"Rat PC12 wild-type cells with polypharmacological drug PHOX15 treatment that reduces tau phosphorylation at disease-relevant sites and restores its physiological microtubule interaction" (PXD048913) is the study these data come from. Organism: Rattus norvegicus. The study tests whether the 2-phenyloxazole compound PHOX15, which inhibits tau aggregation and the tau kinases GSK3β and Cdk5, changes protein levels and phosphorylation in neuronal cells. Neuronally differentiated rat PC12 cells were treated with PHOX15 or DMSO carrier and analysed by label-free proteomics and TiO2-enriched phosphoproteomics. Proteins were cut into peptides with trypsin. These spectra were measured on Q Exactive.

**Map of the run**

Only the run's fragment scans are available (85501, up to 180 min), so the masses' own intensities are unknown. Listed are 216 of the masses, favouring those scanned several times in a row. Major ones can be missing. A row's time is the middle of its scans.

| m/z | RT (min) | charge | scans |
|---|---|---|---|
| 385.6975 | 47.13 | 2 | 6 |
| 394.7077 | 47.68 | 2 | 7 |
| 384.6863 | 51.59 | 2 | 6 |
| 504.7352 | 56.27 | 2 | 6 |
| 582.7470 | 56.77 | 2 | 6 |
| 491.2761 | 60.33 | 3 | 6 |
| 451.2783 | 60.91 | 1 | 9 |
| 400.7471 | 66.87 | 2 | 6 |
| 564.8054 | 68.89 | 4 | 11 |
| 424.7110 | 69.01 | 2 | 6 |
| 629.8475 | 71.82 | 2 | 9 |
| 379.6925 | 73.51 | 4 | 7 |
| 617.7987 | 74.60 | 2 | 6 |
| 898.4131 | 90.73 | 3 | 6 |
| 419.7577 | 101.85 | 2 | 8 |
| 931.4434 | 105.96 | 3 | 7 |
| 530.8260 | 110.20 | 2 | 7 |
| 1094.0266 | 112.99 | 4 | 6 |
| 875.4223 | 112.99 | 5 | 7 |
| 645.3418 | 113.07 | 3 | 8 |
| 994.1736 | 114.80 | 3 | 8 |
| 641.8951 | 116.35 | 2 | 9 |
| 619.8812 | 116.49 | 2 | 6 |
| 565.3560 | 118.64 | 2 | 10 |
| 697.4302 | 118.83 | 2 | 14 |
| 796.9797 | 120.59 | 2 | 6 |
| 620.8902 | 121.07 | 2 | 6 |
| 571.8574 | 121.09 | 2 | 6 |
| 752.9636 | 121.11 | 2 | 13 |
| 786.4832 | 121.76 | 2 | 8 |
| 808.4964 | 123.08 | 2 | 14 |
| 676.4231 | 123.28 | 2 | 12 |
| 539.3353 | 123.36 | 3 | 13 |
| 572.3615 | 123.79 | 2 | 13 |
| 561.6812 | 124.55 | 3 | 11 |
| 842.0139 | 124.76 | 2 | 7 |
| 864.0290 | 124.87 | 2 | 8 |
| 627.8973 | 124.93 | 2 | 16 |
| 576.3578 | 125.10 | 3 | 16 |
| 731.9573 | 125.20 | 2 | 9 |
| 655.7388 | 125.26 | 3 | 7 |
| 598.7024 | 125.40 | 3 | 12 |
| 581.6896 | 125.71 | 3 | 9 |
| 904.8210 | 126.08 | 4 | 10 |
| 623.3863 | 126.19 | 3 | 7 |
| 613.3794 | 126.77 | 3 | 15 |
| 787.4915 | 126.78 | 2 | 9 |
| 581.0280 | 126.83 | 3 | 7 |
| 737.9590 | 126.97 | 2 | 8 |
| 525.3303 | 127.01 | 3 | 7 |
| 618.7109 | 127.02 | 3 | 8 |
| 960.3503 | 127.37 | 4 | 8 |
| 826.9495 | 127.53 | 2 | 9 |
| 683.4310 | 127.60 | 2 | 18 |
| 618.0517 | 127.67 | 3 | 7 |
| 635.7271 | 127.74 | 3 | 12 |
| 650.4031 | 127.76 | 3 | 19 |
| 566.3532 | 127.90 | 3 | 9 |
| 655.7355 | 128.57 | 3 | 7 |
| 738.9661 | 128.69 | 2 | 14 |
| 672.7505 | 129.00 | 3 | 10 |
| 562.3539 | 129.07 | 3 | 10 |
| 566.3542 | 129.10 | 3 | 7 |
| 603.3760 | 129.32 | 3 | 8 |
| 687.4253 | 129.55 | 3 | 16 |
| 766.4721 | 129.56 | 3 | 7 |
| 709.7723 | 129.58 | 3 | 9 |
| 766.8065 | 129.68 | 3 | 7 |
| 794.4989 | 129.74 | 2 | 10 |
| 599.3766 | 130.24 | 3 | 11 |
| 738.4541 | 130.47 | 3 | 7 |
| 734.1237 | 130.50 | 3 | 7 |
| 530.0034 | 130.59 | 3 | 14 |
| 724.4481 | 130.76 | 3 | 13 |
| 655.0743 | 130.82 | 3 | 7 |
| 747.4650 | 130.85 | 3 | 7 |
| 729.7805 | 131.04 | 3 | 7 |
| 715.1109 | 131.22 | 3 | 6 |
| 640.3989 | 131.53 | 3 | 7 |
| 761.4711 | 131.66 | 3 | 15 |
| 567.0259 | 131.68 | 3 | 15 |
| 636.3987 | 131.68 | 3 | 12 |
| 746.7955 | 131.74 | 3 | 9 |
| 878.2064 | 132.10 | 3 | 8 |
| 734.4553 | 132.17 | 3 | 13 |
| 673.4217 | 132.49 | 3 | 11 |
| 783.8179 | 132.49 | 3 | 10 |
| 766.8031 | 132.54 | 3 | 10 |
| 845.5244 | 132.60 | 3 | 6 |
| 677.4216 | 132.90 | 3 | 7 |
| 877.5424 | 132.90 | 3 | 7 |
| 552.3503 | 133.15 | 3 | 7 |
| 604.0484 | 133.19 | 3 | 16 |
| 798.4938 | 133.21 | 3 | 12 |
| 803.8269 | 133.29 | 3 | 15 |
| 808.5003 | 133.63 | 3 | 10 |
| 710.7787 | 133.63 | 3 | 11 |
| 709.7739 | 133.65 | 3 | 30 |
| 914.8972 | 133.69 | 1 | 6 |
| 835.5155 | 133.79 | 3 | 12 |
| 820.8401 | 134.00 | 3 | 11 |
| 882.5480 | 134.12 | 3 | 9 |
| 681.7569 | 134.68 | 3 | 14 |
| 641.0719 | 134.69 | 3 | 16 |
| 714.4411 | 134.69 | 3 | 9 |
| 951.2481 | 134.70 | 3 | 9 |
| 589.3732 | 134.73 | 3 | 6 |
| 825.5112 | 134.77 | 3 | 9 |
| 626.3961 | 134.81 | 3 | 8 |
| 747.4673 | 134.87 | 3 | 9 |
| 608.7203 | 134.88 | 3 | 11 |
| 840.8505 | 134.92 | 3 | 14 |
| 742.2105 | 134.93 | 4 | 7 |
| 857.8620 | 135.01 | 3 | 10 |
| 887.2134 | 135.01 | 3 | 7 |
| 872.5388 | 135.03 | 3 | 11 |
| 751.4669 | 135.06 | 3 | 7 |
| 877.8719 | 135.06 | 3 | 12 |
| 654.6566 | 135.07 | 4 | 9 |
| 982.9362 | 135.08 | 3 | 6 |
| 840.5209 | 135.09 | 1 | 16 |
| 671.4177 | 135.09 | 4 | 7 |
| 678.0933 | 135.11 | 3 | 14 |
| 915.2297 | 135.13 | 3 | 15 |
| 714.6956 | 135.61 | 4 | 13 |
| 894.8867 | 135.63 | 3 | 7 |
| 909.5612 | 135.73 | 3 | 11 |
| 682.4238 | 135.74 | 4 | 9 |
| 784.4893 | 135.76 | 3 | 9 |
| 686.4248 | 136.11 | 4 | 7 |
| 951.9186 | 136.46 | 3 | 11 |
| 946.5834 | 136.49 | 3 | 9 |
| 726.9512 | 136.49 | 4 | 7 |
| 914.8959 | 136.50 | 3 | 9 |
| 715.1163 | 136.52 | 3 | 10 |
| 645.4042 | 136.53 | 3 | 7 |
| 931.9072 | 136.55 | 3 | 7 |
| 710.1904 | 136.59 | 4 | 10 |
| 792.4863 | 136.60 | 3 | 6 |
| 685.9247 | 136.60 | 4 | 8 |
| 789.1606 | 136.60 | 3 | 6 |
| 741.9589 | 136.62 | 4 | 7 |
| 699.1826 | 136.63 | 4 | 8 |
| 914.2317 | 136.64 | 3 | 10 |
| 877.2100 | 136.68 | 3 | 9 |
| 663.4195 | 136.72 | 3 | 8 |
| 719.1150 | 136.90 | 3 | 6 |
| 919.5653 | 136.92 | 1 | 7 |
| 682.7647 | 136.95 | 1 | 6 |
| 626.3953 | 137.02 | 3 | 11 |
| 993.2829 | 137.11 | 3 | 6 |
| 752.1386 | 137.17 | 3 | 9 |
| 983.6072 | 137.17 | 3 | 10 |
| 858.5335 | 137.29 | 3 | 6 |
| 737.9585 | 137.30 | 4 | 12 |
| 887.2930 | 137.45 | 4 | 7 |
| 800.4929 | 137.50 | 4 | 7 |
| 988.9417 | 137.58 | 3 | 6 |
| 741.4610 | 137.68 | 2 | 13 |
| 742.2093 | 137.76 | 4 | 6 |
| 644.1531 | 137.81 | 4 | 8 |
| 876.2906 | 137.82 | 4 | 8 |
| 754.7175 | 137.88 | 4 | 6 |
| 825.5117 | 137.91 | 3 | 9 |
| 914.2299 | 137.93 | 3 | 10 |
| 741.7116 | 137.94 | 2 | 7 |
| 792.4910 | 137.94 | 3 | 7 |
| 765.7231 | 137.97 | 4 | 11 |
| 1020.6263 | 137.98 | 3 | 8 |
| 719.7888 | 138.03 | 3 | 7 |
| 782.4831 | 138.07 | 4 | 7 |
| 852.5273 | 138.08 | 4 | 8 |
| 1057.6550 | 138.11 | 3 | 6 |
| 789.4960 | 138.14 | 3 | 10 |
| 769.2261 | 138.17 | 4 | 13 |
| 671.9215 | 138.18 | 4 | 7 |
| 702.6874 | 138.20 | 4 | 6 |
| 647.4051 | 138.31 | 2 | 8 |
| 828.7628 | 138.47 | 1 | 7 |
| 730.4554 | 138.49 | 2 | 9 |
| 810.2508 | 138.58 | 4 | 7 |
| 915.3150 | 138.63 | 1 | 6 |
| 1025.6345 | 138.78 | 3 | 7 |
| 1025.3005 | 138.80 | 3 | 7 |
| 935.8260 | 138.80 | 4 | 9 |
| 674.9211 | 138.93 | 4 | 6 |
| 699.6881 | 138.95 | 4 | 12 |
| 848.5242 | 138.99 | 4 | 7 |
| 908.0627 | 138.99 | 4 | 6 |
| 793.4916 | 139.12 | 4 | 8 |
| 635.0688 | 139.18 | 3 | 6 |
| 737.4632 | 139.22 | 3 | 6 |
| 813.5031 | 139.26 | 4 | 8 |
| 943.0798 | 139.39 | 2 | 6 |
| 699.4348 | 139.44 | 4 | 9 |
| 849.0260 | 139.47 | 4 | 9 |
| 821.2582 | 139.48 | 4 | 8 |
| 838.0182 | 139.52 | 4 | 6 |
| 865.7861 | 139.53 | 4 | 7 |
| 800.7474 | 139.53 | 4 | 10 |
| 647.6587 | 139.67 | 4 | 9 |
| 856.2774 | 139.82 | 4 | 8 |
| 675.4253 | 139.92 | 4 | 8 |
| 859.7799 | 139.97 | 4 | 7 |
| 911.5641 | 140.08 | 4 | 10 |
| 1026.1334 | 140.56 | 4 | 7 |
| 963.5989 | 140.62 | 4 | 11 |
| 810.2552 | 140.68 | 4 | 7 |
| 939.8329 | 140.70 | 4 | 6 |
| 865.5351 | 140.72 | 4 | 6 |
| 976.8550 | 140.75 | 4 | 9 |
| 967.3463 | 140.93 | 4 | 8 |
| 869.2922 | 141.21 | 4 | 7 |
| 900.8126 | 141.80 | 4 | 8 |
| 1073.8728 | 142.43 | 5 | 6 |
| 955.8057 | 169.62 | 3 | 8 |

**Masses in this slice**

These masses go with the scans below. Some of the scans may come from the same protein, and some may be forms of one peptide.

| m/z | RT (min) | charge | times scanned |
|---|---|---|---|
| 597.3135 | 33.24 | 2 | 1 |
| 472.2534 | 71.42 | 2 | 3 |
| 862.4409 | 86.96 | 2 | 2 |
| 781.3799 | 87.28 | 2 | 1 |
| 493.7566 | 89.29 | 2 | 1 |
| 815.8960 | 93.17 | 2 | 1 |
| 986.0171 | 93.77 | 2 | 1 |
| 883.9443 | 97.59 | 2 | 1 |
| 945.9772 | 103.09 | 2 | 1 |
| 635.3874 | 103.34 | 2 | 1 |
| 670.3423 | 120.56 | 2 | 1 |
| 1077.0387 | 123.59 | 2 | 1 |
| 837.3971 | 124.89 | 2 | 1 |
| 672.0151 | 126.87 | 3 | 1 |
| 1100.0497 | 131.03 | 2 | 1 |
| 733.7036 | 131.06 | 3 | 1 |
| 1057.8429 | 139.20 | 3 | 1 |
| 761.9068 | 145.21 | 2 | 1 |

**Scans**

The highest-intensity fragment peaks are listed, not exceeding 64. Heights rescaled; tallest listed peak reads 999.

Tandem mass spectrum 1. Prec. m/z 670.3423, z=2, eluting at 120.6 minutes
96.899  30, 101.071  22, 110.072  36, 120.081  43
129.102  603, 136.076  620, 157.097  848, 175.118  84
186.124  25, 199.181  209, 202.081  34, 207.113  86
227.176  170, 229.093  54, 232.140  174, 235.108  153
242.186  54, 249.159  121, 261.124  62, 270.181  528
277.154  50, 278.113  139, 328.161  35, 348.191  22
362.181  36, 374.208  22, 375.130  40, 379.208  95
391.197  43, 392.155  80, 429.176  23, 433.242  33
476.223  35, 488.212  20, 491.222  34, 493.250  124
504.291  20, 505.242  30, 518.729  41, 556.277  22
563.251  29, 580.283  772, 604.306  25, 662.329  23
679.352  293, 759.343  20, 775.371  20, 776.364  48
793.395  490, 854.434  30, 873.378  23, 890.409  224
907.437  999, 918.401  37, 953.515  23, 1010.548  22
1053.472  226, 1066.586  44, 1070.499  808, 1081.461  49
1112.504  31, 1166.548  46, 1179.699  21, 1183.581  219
Putative peptide: [+43.0058]-LLYNNVSNFGR, 90%
Source protein: Clathrin heavy chain 1 (Cltc, P11442)
Annotated peaks: y(1) +R at 175.118, y(2) +G at 232.140, y(3) +F at 379.208, y(4) +N at 493.250, y(5) +S at 580.283, y(6) +V at 679.352, y(7) +N at 793.395, y(8) +N at 907.437, y(9) +Y at 1070.499, y(10) +L at 1183.581, b(1) +[+43.0058]-L at 157.097, b(2) +L at 270.181, b(3) +Y at 433.242, y(3)-NH3 at 362.181, y(4)-NH3 at 476.223, y(5)-NH3 at 563.251, y(6)-NH3 at 662.329, y(7)-NH3 at 776.364, y(8)-NH3 at 890.409, y(9)-NH3 at 1053.472, y(10)-NH3 at 1166.548, a(1) at 129.102, a(2) at 242.186, int SN at 202.081, int NN at 229.093, int LY-CO at 249.159, int LY at 277.154, int YN at 278.113, int NNV at 328.161, int LYN at 391.197, int YNN at 392.155, int YNNV at 491.222, int LYNN at 505.242, Imm-F at 120.081, Imm-Y at 136.076

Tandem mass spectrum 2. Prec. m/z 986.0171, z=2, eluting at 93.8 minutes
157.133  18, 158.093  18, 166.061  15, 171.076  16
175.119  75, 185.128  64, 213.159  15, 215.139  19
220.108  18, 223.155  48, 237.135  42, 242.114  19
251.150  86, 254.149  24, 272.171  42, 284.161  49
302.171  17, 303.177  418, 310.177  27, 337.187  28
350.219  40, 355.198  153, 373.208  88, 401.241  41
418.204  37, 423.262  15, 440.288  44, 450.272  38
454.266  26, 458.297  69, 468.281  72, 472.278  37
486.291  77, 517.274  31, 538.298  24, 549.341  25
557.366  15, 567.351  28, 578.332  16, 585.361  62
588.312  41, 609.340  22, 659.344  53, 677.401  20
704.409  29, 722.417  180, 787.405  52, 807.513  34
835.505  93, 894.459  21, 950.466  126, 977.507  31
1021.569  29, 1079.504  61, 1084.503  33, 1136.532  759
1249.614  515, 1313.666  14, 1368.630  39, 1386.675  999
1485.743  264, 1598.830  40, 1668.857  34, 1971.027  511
Putative peptide: LASTLVHLGEYQAAVDGAR, 99%
Source protein: Clathrin heavy chain 1 (Cltc, P11442)
Annotated peaks: y(1) +R at 175.119, y(3) +GA at 303.177, y(4) +D at 418.204, y(5) +V at 517.274, y(6) +A at 588.312, y(7) +A at 659.344, y(8) +Q at 787.405, y(9) +Y at 950.466, y(10) +E at 1079.504, y(11) +G at 1136.532, y(12) +L at 1249.614, y(13) +H at 1386.675, y(14) +V at 1485.743, y(15) +L at 1598.830, b(2) +LA at 185.128, b(4) +ST at 373.208, b(5) +L at 486.291, b(6) +V at 585.361, b(7) +H at 722.417, b(8) +L at 835.505, b(10) +GE at 1021.569, b(16) at 1668.857, y(1)-NH3 at 158.093, b(3)-H2O at 254.149, b(4)-H2O at 355.198, b(5)-H2O at 468.281, b(6)-H2O at 567.351, b(7)-H2O at 704.409, a(2) at 157.133, a(5) at 458.297, a(6) at 557.366, a(8) at 807.513, p-NH3++ at 977.507, p at 1971.027, int LV at 213.159, int TL at 215.139, int HL-CO at 223.155, int VH at 237.135, int HL at 251.150, int STL-H2O at 284.161, int STL at 302.171, int LVH at 350.219, int STLV at 401.241

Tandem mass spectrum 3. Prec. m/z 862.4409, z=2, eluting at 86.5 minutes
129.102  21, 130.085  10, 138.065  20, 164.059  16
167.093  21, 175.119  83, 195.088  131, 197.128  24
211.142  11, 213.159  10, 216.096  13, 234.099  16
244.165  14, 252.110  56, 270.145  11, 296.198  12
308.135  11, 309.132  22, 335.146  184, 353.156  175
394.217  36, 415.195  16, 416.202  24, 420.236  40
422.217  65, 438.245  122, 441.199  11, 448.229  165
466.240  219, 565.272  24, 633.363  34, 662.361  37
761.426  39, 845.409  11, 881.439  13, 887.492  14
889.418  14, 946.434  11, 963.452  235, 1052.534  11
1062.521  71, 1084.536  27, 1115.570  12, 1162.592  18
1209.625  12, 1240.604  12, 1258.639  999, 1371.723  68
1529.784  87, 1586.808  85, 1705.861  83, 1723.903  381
Putative peptide: HGGTIPVVPTAEFQDR, 99%
Source protein: Glutamate dehydrogenase 1, mitochondrial (Glud1, P10860)
Annotated peaks: y(1) +R at 175.119, y(4) +FQD at 565.272, y(8) at 963.452, y(9) +V at 1062.521, y(11) +PV at 1258.639, y(12) +I at 1371.723, y(14) +GT at 1529.784, y(15) +G at 1586.808, b(2) +HG at 195.088, b(3) +G at 252.110, b(4) +T at 353.156, b(5) +I at 466.240, b(7) +PV at 662.361, b(8) +V at 761.426, b(3)-H2O at 234.099, b(4)-H2O at 335.146, b(5)-H2O at 448.229, a(2) at 167.093, a(5) at 438.245, int PV at 197.128, int IP at 211.142, int GGT at 216.096, int PTA at 270.145, int PVV at 296.198

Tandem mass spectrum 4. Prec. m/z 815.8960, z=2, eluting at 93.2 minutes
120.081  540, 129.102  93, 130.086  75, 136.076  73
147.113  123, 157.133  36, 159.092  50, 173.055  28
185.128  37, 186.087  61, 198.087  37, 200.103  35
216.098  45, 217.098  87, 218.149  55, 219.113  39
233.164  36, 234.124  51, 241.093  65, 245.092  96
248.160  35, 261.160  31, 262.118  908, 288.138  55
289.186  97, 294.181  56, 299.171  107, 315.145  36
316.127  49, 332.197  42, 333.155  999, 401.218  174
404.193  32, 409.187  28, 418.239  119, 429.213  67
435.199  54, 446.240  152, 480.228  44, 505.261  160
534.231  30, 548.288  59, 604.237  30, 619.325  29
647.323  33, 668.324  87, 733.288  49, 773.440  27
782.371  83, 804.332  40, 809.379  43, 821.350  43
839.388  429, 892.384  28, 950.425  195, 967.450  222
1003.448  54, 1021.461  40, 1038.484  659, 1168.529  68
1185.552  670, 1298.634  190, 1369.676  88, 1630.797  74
Putative peptide: FNALFAQGNYSEAAK, 99%
Source protein: Clathrin heavy chain 1 (Cltc, P11442)
Annotated peaks: y(1) +K at 147.113, y(2) +A at 218.149, y(3) +A at 289.186, y(5) +SE at 505.261, y(6) +Y at 668.324, y(7) +N at 782.371, y(8) +G at 839.388, y(9) +Q at 967.450, y(10) +A at 1038.484, y(11) +F at 1185.552, y(12) +L at 1298.634, y(13) +A at 1369.676, b(2) +FN at 262.118, b(3) +A at 333.155, b(4) +L at 446.240, y(1)-H2O at 129.102, y(1)-NH3 at 130.086, y(9)-NH3 at 950.425, y(10)-NH3 at 1021.461, y(11)-NH3 at 1168.529, b(2)-NH3 at 245.092, b(3)-H2O at 315.145, b(3)-NH3 at 316.127, b(4)-NH3 at 429.213, b(6)-NH3 at 647.323, a(2) at 234.124, int AL-CO at 157.133, int AL at 185.128, int NA at 186.087, int AQ at 200.103, int FA at 219.113, int LF-CO at 233.164, int LF at 261.160, int NAL at 299.171, int ALF at 332.197, int FAQG at 404.193, Imm-F at 120.081, Imm-Y at 136.076

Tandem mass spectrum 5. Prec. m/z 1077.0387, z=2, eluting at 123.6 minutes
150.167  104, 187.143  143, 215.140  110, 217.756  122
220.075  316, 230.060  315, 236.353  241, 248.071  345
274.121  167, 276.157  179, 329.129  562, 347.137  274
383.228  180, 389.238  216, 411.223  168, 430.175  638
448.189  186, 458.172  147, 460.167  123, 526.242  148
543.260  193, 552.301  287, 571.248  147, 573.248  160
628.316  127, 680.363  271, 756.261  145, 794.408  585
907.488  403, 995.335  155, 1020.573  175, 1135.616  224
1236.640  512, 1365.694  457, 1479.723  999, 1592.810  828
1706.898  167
Putative peptide: C[+57.0215]SVTLLNETDILNQYLEK, 99%
Source protein: Metastasis-associated gene family, member 2 (Mta2, B2GV01)
Annotated peaks: y(2) +EK at 276.157, y(3) +L at 389.238, y(4) +Y at 552.301, y(5) +Q at 680.363, y(6) +N at 794.408, y(7) +L at 907.488, y(8) +I at 1020.573, y(9) +D at 1135.616, y(10) +T at 1236.640, y(11) +E at 1365.694, y(12) +N at 1479.723, y(13) +L at 1592.810, b(2) +C[+57.0215]S at 248.071, b(3) +V at 347.137, b(4) +T at 448.189, b(2)-H2O at 230.060, b(3)-H2O at 329.129, b(4)-H2O at 430.175, b(5)-H2O at 543.260, a(2) at 220.075, int TL-CO at 187.143, int TL at 215.140, int NETD at 460.167

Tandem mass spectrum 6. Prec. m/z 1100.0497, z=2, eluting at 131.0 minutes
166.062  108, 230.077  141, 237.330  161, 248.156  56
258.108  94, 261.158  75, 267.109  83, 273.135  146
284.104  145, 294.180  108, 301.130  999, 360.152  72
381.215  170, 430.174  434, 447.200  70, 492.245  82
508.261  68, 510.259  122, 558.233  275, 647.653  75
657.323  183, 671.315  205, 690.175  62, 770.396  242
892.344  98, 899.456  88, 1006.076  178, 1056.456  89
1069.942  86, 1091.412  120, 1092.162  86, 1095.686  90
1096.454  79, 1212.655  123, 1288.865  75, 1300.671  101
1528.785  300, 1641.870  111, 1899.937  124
Putative peptide: YHEQLSTQSLIELFESFK, 99%
Source protein: Clathrin heavy chain 1 (Cltc, P11442)
Annotated peaks: y(2) +FK at 294.180, y(3) +S at 381.215, y(4) +E at 510.259, y(5) +F at 657.323, y(6) +L at 770.396, y(7) +E at 899.456, y(10) +SLI at 1212.655, y(13) +STQ at 1528.785, y(14) +L at 1641.870, b(2) +YH at 301.130, b(3) +E at 430.174, b(4) +Q at 558.233, b(5) +L at 671.315, b(11) at 1300.671, y(4)-H2O at 492.245, b(9)-H2O at 1056.456, a(2) at 273.135, int EQ at 258.108, int LF at 261.158, int HE at 267.109

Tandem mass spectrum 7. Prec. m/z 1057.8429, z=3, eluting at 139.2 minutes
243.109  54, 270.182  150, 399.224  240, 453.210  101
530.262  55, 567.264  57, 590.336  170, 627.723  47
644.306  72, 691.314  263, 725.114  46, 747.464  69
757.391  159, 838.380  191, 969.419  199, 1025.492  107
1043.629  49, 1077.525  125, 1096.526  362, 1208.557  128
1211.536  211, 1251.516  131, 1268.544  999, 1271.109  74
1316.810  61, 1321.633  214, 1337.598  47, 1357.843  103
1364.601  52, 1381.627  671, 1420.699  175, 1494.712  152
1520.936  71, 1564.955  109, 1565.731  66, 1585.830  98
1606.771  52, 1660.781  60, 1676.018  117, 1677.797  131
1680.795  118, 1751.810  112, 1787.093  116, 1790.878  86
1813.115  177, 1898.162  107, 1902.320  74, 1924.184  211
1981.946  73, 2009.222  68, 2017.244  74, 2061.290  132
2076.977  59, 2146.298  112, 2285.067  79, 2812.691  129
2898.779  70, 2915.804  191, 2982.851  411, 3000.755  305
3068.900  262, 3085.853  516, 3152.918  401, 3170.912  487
Putative peptide: [+43.0058]-LLEMNLMHAPQVADAILGNQMFTHYDR, 80%; anything else, 20%
Source protein: Clathrin heavy chain 1 (Cltc, P11442), if the peptide is right
Annotated peaks: y(3) +YDR at 453.210, y(5) +TH at 691.314, y(6) +F at 838.380, y(7) +M at 969.419, y(9) +NQ at 1211.536, y(10) +G at 1268.544, y(11) +L at 1381.627, y(12) +I at 1494.712, y(13) +A at 1565.731, y(14) +D at 1680.795, y(15) +A at 1751.810, b(2) +[+43.0058]-LL at 270.182, b(3) +E at 399.224, b(4) +M at 530.262, b(5) +N at 644.306, b(6) +L at 757.391, b(8) +MH at 1025.492, b(9) +A at 1096.526, b(11) +PQ at 1321.633, b(12) +V at 1420.699, b(14) +AD at 1606.771, b(15) +A at 1677.797, b(16) +I at 1790.878, y(10)-NH3 at 1251.516, y(11)-NH3 at 1364.601, b(15)-NH3 at 1660.781, int NQ at 243.109

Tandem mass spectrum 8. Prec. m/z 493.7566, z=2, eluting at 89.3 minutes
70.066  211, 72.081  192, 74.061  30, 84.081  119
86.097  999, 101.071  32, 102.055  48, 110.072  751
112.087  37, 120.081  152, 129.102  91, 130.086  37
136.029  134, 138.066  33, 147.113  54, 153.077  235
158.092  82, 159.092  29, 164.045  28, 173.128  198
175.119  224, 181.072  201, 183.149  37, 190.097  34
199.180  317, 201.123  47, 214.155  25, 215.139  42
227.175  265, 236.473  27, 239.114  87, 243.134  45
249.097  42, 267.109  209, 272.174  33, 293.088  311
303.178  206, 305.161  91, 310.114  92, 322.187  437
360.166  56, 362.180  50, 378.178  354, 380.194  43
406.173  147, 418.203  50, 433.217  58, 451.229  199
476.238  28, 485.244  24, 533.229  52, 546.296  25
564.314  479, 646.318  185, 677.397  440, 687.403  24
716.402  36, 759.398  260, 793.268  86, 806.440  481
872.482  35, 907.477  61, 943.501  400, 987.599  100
Putative peptide: [+43.0058]-HELIEFR, 90%
Source protein: Clathrin heavy chain 1 (Cltc, P11442)
Annotated peaks: y(1) +R at 175.119, y(2) +F at 322.187, y(3) +E at 451.229, y(4) +I at 564.314, y(5) +L at 677.397, y(6) +E at 806.440, b(1) +[+43.0058]-H at 181.072, b(2) +E at 310.114, y(1)-NH3 at 158.092, y(2)-NH3 at 305.161, y(3)-H2O at 433.217, a(1) at 153.077, p-NH3++ at 485.244, int LI-CO at 199.180, int EL-CO at 215.139, int LI at 227.175, int EL at 243.134, Imm-L/I at 86.097, Imm-E at 102.055, Imm-H at 110.072, Imm-R-NH3 at 112.087, Imm-F at 120.081

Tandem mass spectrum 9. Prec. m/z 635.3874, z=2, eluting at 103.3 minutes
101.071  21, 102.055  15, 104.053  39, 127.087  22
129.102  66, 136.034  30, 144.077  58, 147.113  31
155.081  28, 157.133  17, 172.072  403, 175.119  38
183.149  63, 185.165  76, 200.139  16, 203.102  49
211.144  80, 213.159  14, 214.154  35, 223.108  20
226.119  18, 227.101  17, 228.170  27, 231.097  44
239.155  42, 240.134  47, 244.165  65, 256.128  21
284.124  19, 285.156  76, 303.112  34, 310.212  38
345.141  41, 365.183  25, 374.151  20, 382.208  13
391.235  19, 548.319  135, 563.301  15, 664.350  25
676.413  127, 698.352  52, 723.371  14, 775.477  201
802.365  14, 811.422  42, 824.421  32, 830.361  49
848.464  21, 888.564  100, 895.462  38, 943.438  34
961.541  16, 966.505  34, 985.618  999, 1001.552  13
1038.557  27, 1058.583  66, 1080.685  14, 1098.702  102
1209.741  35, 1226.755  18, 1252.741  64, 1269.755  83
Putative peptide: [+43.0058]-QLPLVKPYLR, 90%
Source protein: Clathrin heavy chain 1 (Cltc, P11442)
Annotated peaks: y(1) +R at 175.119, y(4) +PYL at 548.319, y(5) +K at 676.413, y(6) +V at 775.477, y(7) +L at 888.564, y(8) +P at 985.618, y(9) +L at 1098.702, b(1) +[+43.0058]-Q at 172.072, b(2) +L at 285.156, b(3) +P at 382.208, b(3)-NH3 at 365.183, a(1) at 144.077, int LP-CO at 183.149, int LV-CO at 185.165, int LP at 211.144, int LV at 213.159, int VK at 228.170, int PLV at 310.212, Imm-Q at 101.071

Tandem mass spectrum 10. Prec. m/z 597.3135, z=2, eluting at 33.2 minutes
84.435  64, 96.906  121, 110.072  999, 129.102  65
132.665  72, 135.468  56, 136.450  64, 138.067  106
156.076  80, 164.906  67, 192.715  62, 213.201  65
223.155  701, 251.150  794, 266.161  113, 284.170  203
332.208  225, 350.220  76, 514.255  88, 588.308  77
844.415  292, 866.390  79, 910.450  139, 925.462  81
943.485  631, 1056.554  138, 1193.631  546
Putative peptide: HLVTTQTEHK, 90%
Source protein: Cysteine desulfurase (Nfs1, Q99P39)
Annotated peaks: y(2) +HK at 284.170, y(4) +TE at 514.255, y(7) +TTQ at 844.415, y(8) +V at 943.485, y(9) +L at 1056.554, b(2) +HL at 251.150, b(3) +V at 350.220, b(8) at 910.450, y(1)-H2O at 129.102, y(2)-H2O at 266.161, y(8)-H2O at 925.462, b(3)-H2O at 332.208, a(2) at 223.155, p-H2O++ at 588.308, p at 1193.631, Imm-H at 110.072

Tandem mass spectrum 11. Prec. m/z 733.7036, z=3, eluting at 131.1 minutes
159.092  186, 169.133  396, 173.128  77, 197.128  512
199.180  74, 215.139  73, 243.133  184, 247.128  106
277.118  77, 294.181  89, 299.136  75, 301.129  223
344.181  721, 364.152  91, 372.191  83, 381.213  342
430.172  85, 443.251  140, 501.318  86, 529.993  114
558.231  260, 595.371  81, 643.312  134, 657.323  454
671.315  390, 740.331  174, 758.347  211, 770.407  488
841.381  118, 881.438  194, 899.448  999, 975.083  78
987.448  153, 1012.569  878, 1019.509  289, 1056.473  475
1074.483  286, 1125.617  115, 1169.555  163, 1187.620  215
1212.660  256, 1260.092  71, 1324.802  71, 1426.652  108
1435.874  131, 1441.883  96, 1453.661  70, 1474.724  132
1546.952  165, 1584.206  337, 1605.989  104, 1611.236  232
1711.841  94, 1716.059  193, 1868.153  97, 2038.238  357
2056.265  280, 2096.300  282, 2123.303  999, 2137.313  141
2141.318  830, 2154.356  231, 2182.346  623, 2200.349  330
The same neutral mass as scan 6, in a different charge state and at about the same time. The peaks in common include scan 6's b(4), b(5), y(2), y(3), y(5), y(6), y(7) and y(10).
Putative peptide: YHEQLSTQSLIELFESFK, 99%
Source protein: Clathrin heavy chain 1 (Cltc, P11442)
Annotated peaks: y(2) +FK at 294.181, y(3) +S at 381.213, y(5) +FE at 657.323, y(6) +L at 770.407, y(7) +E at 899.448, y(9) +LI at 1125.617, y(10) +S at 1212.660, b(2) +YH at 301.129, b(3) +E at 430.172, b(4) +Q at 558.231, b(5) +L at 671.315, b(6) +S at 758.347, b(8) +TQ at 987.448, b(9) +S at 1074.483, y(7)-H2O at 881.438, b(6)-H2O at 740.331, b(7)-H2O at 841.381, b(9)-H2O at 1056.473, b(10)-H2O at 1169.555, int FES at 364.152, int SLIE at 443.251

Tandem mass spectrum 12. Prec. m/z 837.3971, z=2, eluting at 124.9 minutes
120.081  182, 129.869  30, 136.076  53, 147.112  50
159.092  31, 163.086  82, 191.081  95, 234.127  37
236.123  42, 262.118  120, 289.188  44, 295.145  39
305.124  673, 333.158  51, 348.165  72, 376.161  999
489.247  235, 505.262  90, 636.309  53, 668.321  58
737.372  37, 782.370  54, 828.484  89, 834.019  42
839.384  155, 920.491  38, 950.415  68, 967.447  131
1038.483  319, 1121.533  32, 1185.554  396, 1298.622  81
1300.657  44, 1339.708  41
Against scan 4, this peptide measures about 43.00 Da heavier. Recurring here: that scan's y(5), y(6), y(7), y(8), y(9), y(10), y(11) and y(12). Shifted by that mass: scan 4's b(2) to 305.124, b(3) to 376.161, b(4) to 489.247.
Putative peptide: [+43.0058]-FNALFAQGNYSEAAK, 90%
Source protein: Clathrin heavy chain 1 (Cltc, P11442)
Annotated peaks: y(1) +K at 147.112, y(3) +AA at 289.188, y(5) +SE at 505.262, y(6) +Y at 668.321, y(7) +N at 782.370, y(8) +G at 839.384, y(9) +Q at 967.447, y(10) +A at 1038.483, y(11) +F at 1185.554, y(12) +L at 1298.622, b(1) +[+43.0058]-F at 191.081, b(2) +N at 305.124, b(3) +A at 376.161, b(4) +L at 489.247, b(5) +F at 636.309, y(9)-NH3 at 950.415, a(1) at 163.086, a(3) at 348.165, Imm-F at 120.081, Imm-Y at 136.076

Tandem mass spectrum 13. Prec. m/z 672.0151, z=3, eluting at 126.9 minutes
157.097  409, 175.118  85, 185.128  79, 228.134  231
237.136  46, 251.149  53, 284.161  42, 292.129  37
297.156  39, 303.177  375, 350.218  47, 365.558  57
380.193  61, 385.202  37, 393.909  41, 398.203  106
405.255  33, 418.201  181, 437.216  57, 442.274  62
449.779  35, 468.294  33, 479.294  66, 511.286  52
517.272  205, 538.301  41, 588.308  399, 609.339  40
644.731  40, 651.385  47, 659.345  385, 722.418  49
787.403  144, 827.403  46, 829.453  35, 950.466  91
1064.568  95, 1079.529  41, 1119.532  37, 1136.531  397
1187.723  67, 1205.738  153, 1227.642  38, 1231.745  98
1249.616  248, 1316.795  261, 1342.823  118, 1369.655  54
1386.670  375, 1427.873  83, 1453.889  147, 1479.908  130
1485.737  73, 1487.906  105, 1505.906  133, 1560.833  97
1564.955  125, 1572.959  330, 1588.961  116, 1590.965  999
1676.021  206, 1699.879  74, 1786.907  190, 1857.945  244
Relative to scan 2, the neutral mass is about 43.00 Da heavier. Shared peaks include scan 2's y(6), y(7), y(8), y(9), y(11), y(12), y(13) and y(14). Shifted by that mass: scan 2's b(2) to 228.134, b(10) to 1064.568.
Putative peptide: [+43.0058]-LASTLVHLGEYQAAVDGAR, 90%
Source protein: Clathrin heavy chain 1 (Cltc, P11442)
Annotated peaks: y(1) +R at 175.118, y(3) +GA at 303.177, y(4) +D at 418.201, y(5) +V at 517.272, y(6) +A at 588.308, y(7) +A at 659.345, y(8) +Q at 787.403, y(9) +Y at 950.466, y(11) +GE at 1136.531, y(12) +L at 1249.616, y(13) +H at 1386.670, y(14) +V at 1485.737, y(16) +TL at 1699.879, y(17) +S at 1786.907, y(18) +A at 1857.945, b(1) +[+43.0058]-L at 157.097, b(2) +A at 228.134, b(10) at 1064.568, b(11) +Y at 1227.642, y(8)-H2O++ at 385.202, y(13)-NH3 at 1369.655, b(3)-H2O at 297.156, b(4)-H2O at 398.203, b(5)-H2O at 511.286, int VH at 237.136, int HL at 251.149, int YQ at 292.129, int LVH at 350.218, int HLGE at 437.216

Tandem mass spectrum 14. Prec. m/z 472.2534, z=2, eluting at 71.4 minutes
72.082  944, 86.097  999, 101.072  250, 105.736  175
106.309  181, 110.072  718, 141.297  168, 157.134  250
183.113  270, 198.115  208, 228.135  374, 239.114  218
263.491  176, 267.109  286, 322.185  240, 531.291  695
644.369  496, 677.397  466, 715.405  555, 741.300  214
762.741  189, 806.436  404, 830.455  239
Compared with scan 8, the neutral mass is about 43.01 Da lighter. Recurring here: scan 8's y(2), y(5) and y(6). Moved by the same mass: that scan's b(2) to 267.109.
Putative peptide: HELIEFR, 85%; anything else, 15%
Source protein: Clathrin heavy chain 1 (Cltc, P11442)
Annotated peaks: y(2) +FR at 322.185, y(5) +LIE at 677.397, y(6) +E at 806.436, b(2) +HE at 267.109, a(2) at 239.114, Imm-L/I at 86.097, Imm-H at 110.072

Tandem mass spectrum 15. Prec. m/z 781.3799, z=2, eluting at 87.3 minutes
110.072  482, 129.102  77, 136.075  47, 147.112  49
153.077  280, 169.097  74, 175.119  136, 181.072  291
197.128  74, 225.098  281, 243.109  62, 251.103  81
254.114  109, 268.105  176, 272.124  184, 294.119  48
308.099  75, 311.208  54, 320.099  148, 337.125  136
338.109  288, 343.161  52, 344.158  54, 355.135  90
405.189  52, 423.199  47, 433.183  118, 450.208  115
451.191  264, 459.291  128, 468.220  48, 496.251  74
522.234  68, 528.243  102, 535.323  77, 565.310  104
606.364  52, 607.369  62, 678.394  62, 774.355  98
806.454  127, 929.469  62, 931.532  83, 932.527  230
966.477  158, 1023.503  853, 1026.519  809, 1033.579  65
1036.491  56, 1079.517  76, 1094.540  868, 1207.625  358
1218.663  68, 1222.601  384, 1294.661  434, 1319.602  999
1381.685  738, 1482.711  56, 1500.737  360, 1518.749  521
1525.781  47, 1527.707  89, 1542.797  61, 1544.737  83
Putative peptide: [+43.0058]-HSSLAGC[+57.0215]QIINYR, 90%
Source protein: Clathrin heavy chain 1 (Cltc, P11442)
Annotated peaks: y(1) +R at 175.119, y(4) +INY at 565.310, y(5) +I at 678.394, y(6) +Q at 806.454, y(7) +C[+57.0215] at 966.477, y(8) +G at 1023.503, y(9) +A at 1094.540, y(10) +L at 1207.625, y(11) +S at 1294.661, y(12) +S at 1381.685, b(1) +[+43.0058]-H at 181.072, b(2) +S at 268.105, b(3) +S at 355.135, b(4) +L at 468.220, b(3)-H2O at 337.125, b(4)-H2O at 450.208, a(1) at 153.077, Imm-H at 110.072, Imm-Y at 136.075

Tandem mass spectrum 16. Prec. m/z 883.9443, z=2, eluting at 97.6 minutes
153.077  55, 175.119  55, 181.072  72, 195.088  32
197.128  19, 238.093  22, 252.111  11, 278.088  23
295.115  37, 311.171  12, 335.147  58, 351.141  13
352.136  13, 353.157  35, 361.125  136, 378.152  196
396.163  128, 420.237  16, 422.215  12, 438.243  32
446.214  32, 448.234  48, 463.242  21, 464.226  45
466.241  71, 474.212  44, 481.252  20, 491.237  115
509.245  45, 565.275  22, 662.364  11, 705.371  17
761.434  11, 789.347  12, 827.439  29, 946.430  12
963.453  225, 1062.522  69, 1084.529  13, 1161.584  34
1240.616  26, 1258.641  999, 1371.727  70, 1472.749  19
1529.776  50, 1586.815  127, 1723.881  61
Against scan 3, the neutral mass is about 43.01 Da heavier. The peaks in common include scan 3's y(1), y(4), y(8), y(9), y(11), y(12) and y(15). Shifted by that mass: scan 3's b(2) to 238.093, b(3) to 295.115, b(4) to 396.163, b(5) to 509.245, b(7) to 705.371.
Putative peptide: [+43.0058]-HGGTIPVVPTAEFQDR, 90%
Source protein: Glutamate dehydrogenase 1, mitochondrial (Glud1, P10860)
Annotated peaks: y(1) +R at 175.119, y(4) +FQD at 565.275, y(8) at 963.453, y(9) +V at 1062.522, y(10) +V at 1161.584, y(11) +P at 1258.641, y(12) +I at 1371.727, y(15) +GGT at 1586.815, b(1) +[+43.0058]-H at 181.072, b(2) +G at 238.093, b(3) +G at 295.115, b(4) +T at 396.163, b(5) +I at 509.245, b(7) +PV at 705.371, y(8)-NH3 at 946.430, b(4)-H2O at 378.152, b(5)-H2O at 491.237, a(1) at 153.077, a(5) at 481.252, int PV at 197.128

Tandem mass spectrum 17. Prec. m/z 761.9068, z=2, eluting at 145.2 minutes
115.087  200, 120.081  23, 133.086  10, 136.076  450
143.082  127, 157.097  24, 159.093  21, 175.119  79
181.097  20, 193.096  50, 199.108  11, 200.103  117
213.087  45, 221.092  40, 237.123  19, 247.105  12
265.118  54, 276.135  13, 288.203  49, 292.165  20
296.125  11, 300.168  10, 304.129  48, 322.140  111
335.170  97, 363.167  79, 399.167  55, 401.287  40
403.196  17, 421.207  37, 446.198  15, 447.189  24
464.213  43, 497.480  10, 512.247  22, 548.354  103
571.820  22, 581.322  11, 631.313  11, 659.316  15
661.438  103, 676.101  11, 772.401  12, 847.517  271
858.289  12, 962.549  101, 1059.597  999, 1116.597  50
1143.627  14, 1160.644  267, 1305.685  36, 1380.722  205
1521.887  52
Putative peptide: [+43.0058]-VGYTPDWIFLLR, 85%; anything else, 15%
Source protein: Clathrin heavy chain 1 (Cltc, P11442)
Annotated peaks: y(1) +R at 175.119, y(2) +L at 288.203, y(3) +L at 401.287, y(4) +F at 548.354, y(5) +I at 661.438, y(6) +W at 847.517, y(7) +D at 962.549, y(8) +P at 1059.597, y(9) +T at 1160.644, y(11) +GY at 1380.722, b(1) +[+43.0058]-V at 143.082, b(2) +G at 200.103, b(3) +Y at 363.167, b(4) +T at 464.213, y(9)-NH3 at 1143.627, y(9)-H2O++ at 571.820, b(4)-H2O at 446.198, a(1) at 115.087, a(3) at 335.170, int TP-H2O at 181.097, int GY-CO at 193.096, int TP at 199.108, int PD at 213.087, int GY at 221.092, int YT-CO at 237.123, int YT at 265.118, int WI at 300.168, int GYT-H2O at 304.129, int GYT at 322.140, int PDW at 399.167, int PDWI at 512.247, int PDWIF at 659.316, int PDWIFL at 772.401, Imm-F at 120.081, Imm-Y at 136.076, Imm-W at 159.093

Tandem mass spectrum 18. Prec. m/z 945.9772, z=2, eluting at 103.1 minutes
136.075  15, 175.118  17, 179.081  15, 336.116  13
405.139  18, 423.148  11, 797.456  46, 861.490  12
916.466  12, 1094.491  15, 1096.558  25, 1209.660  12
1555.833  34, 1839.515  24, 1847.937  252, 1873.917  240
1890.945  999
Putative peptide: [+43.0058]-YESLELC[+57.0215]RPVLQQGR, 40%; anything else, 60%
Source protein: Clathrin heavy chain 1 (Cltc, P11442), if the peptide is right
Annotated peaks: y(1) +R at 175.118, y(7) at 797.456, y(13) at 1555.833, b(2) +[+43.0058]-YE at 336.116, b(3) +S at 423.148, b(8) at 1094.491, y(9)-NH3 at 1096.558, y(10)-NH3 at 1209.660, b(3)-H2O at 405.139, a(1) at 179.081, p at 1890.945, Imm-Y at 136.075

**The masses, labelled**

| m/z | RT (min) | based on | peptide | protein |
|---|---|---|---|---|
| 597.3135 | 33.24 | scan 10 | HLVTTQTEHK | Nfs1 |
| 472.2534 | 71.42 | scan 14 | HELIEFR | Cltc |
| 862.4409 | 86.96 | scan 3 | HGGTIPVVPTAEFQDR | Glud1 |
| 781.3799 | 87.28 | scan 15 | [+43.0058]-HSSLAGC[+57.0215]QIINYR | Cltc |
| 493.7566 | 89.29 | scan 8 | [+43.0058]-HELIEFR | Cltc |
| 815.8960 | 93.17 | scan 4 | FNALFAQGNYSEAAK | Cltc |
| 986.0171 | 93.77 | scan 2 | LASTLVHLGEYQAAVDGAR | Cltc |
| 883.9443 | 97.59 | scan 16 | [+43.0058]-HGGTIPVVPTAEFQDR | Glud1 |
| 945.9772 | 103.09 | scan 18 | [+43.0058]-YESLELC[+57.0215]RPVLQQGR (only a guess) | Cltc, if the peptide is right |
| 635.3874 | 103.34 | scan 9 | [+43.0058]-QLPLVKPYLR | Cltc |
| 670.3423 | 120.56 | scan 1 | [+43.0058]-LLYNNVSNFGR | Cltc |
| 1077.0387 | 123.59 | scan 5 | C[+57.0215]SVTLLNETDILNQYLEK | Mta2 |
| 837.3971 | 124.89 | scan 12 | [+43.0058]-FNALFAQGNYSEAAK | Cltc |
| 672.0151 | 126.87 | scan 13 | [+43.0058]-LASTLVHLGEYQAAVDGAR | Cltc |
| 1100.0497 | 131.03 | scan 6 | YHEQLSTQSLIELFESFK | Cltc |
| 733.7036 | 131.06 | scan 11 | YHEQLSTQSLIELFESFK | Cltc |
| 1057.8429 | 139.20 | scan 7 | [+43.0058]-LLEMNLMHAPQVADAILGNQMFTHYDR (uncertain) | Cltc, if the peptide is right |
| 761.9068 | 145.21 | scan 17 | [+43.0058]-VGYTPDWIFLLR | Cltc |

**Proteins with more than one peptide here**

- Scans 1, 2, 4, 6, 8, 9, 11, 12, 13, 14, 15 and 17: 8 peptides of Clathrin heavy chain 1 (Cltc, P11442). These scans cover residues 145-157, 368-382, 508-519, 689-706, 1216-1245, 1444-1453 and 1502-1508 of its 1675 residues. Scans 7 and 18 may belong here too.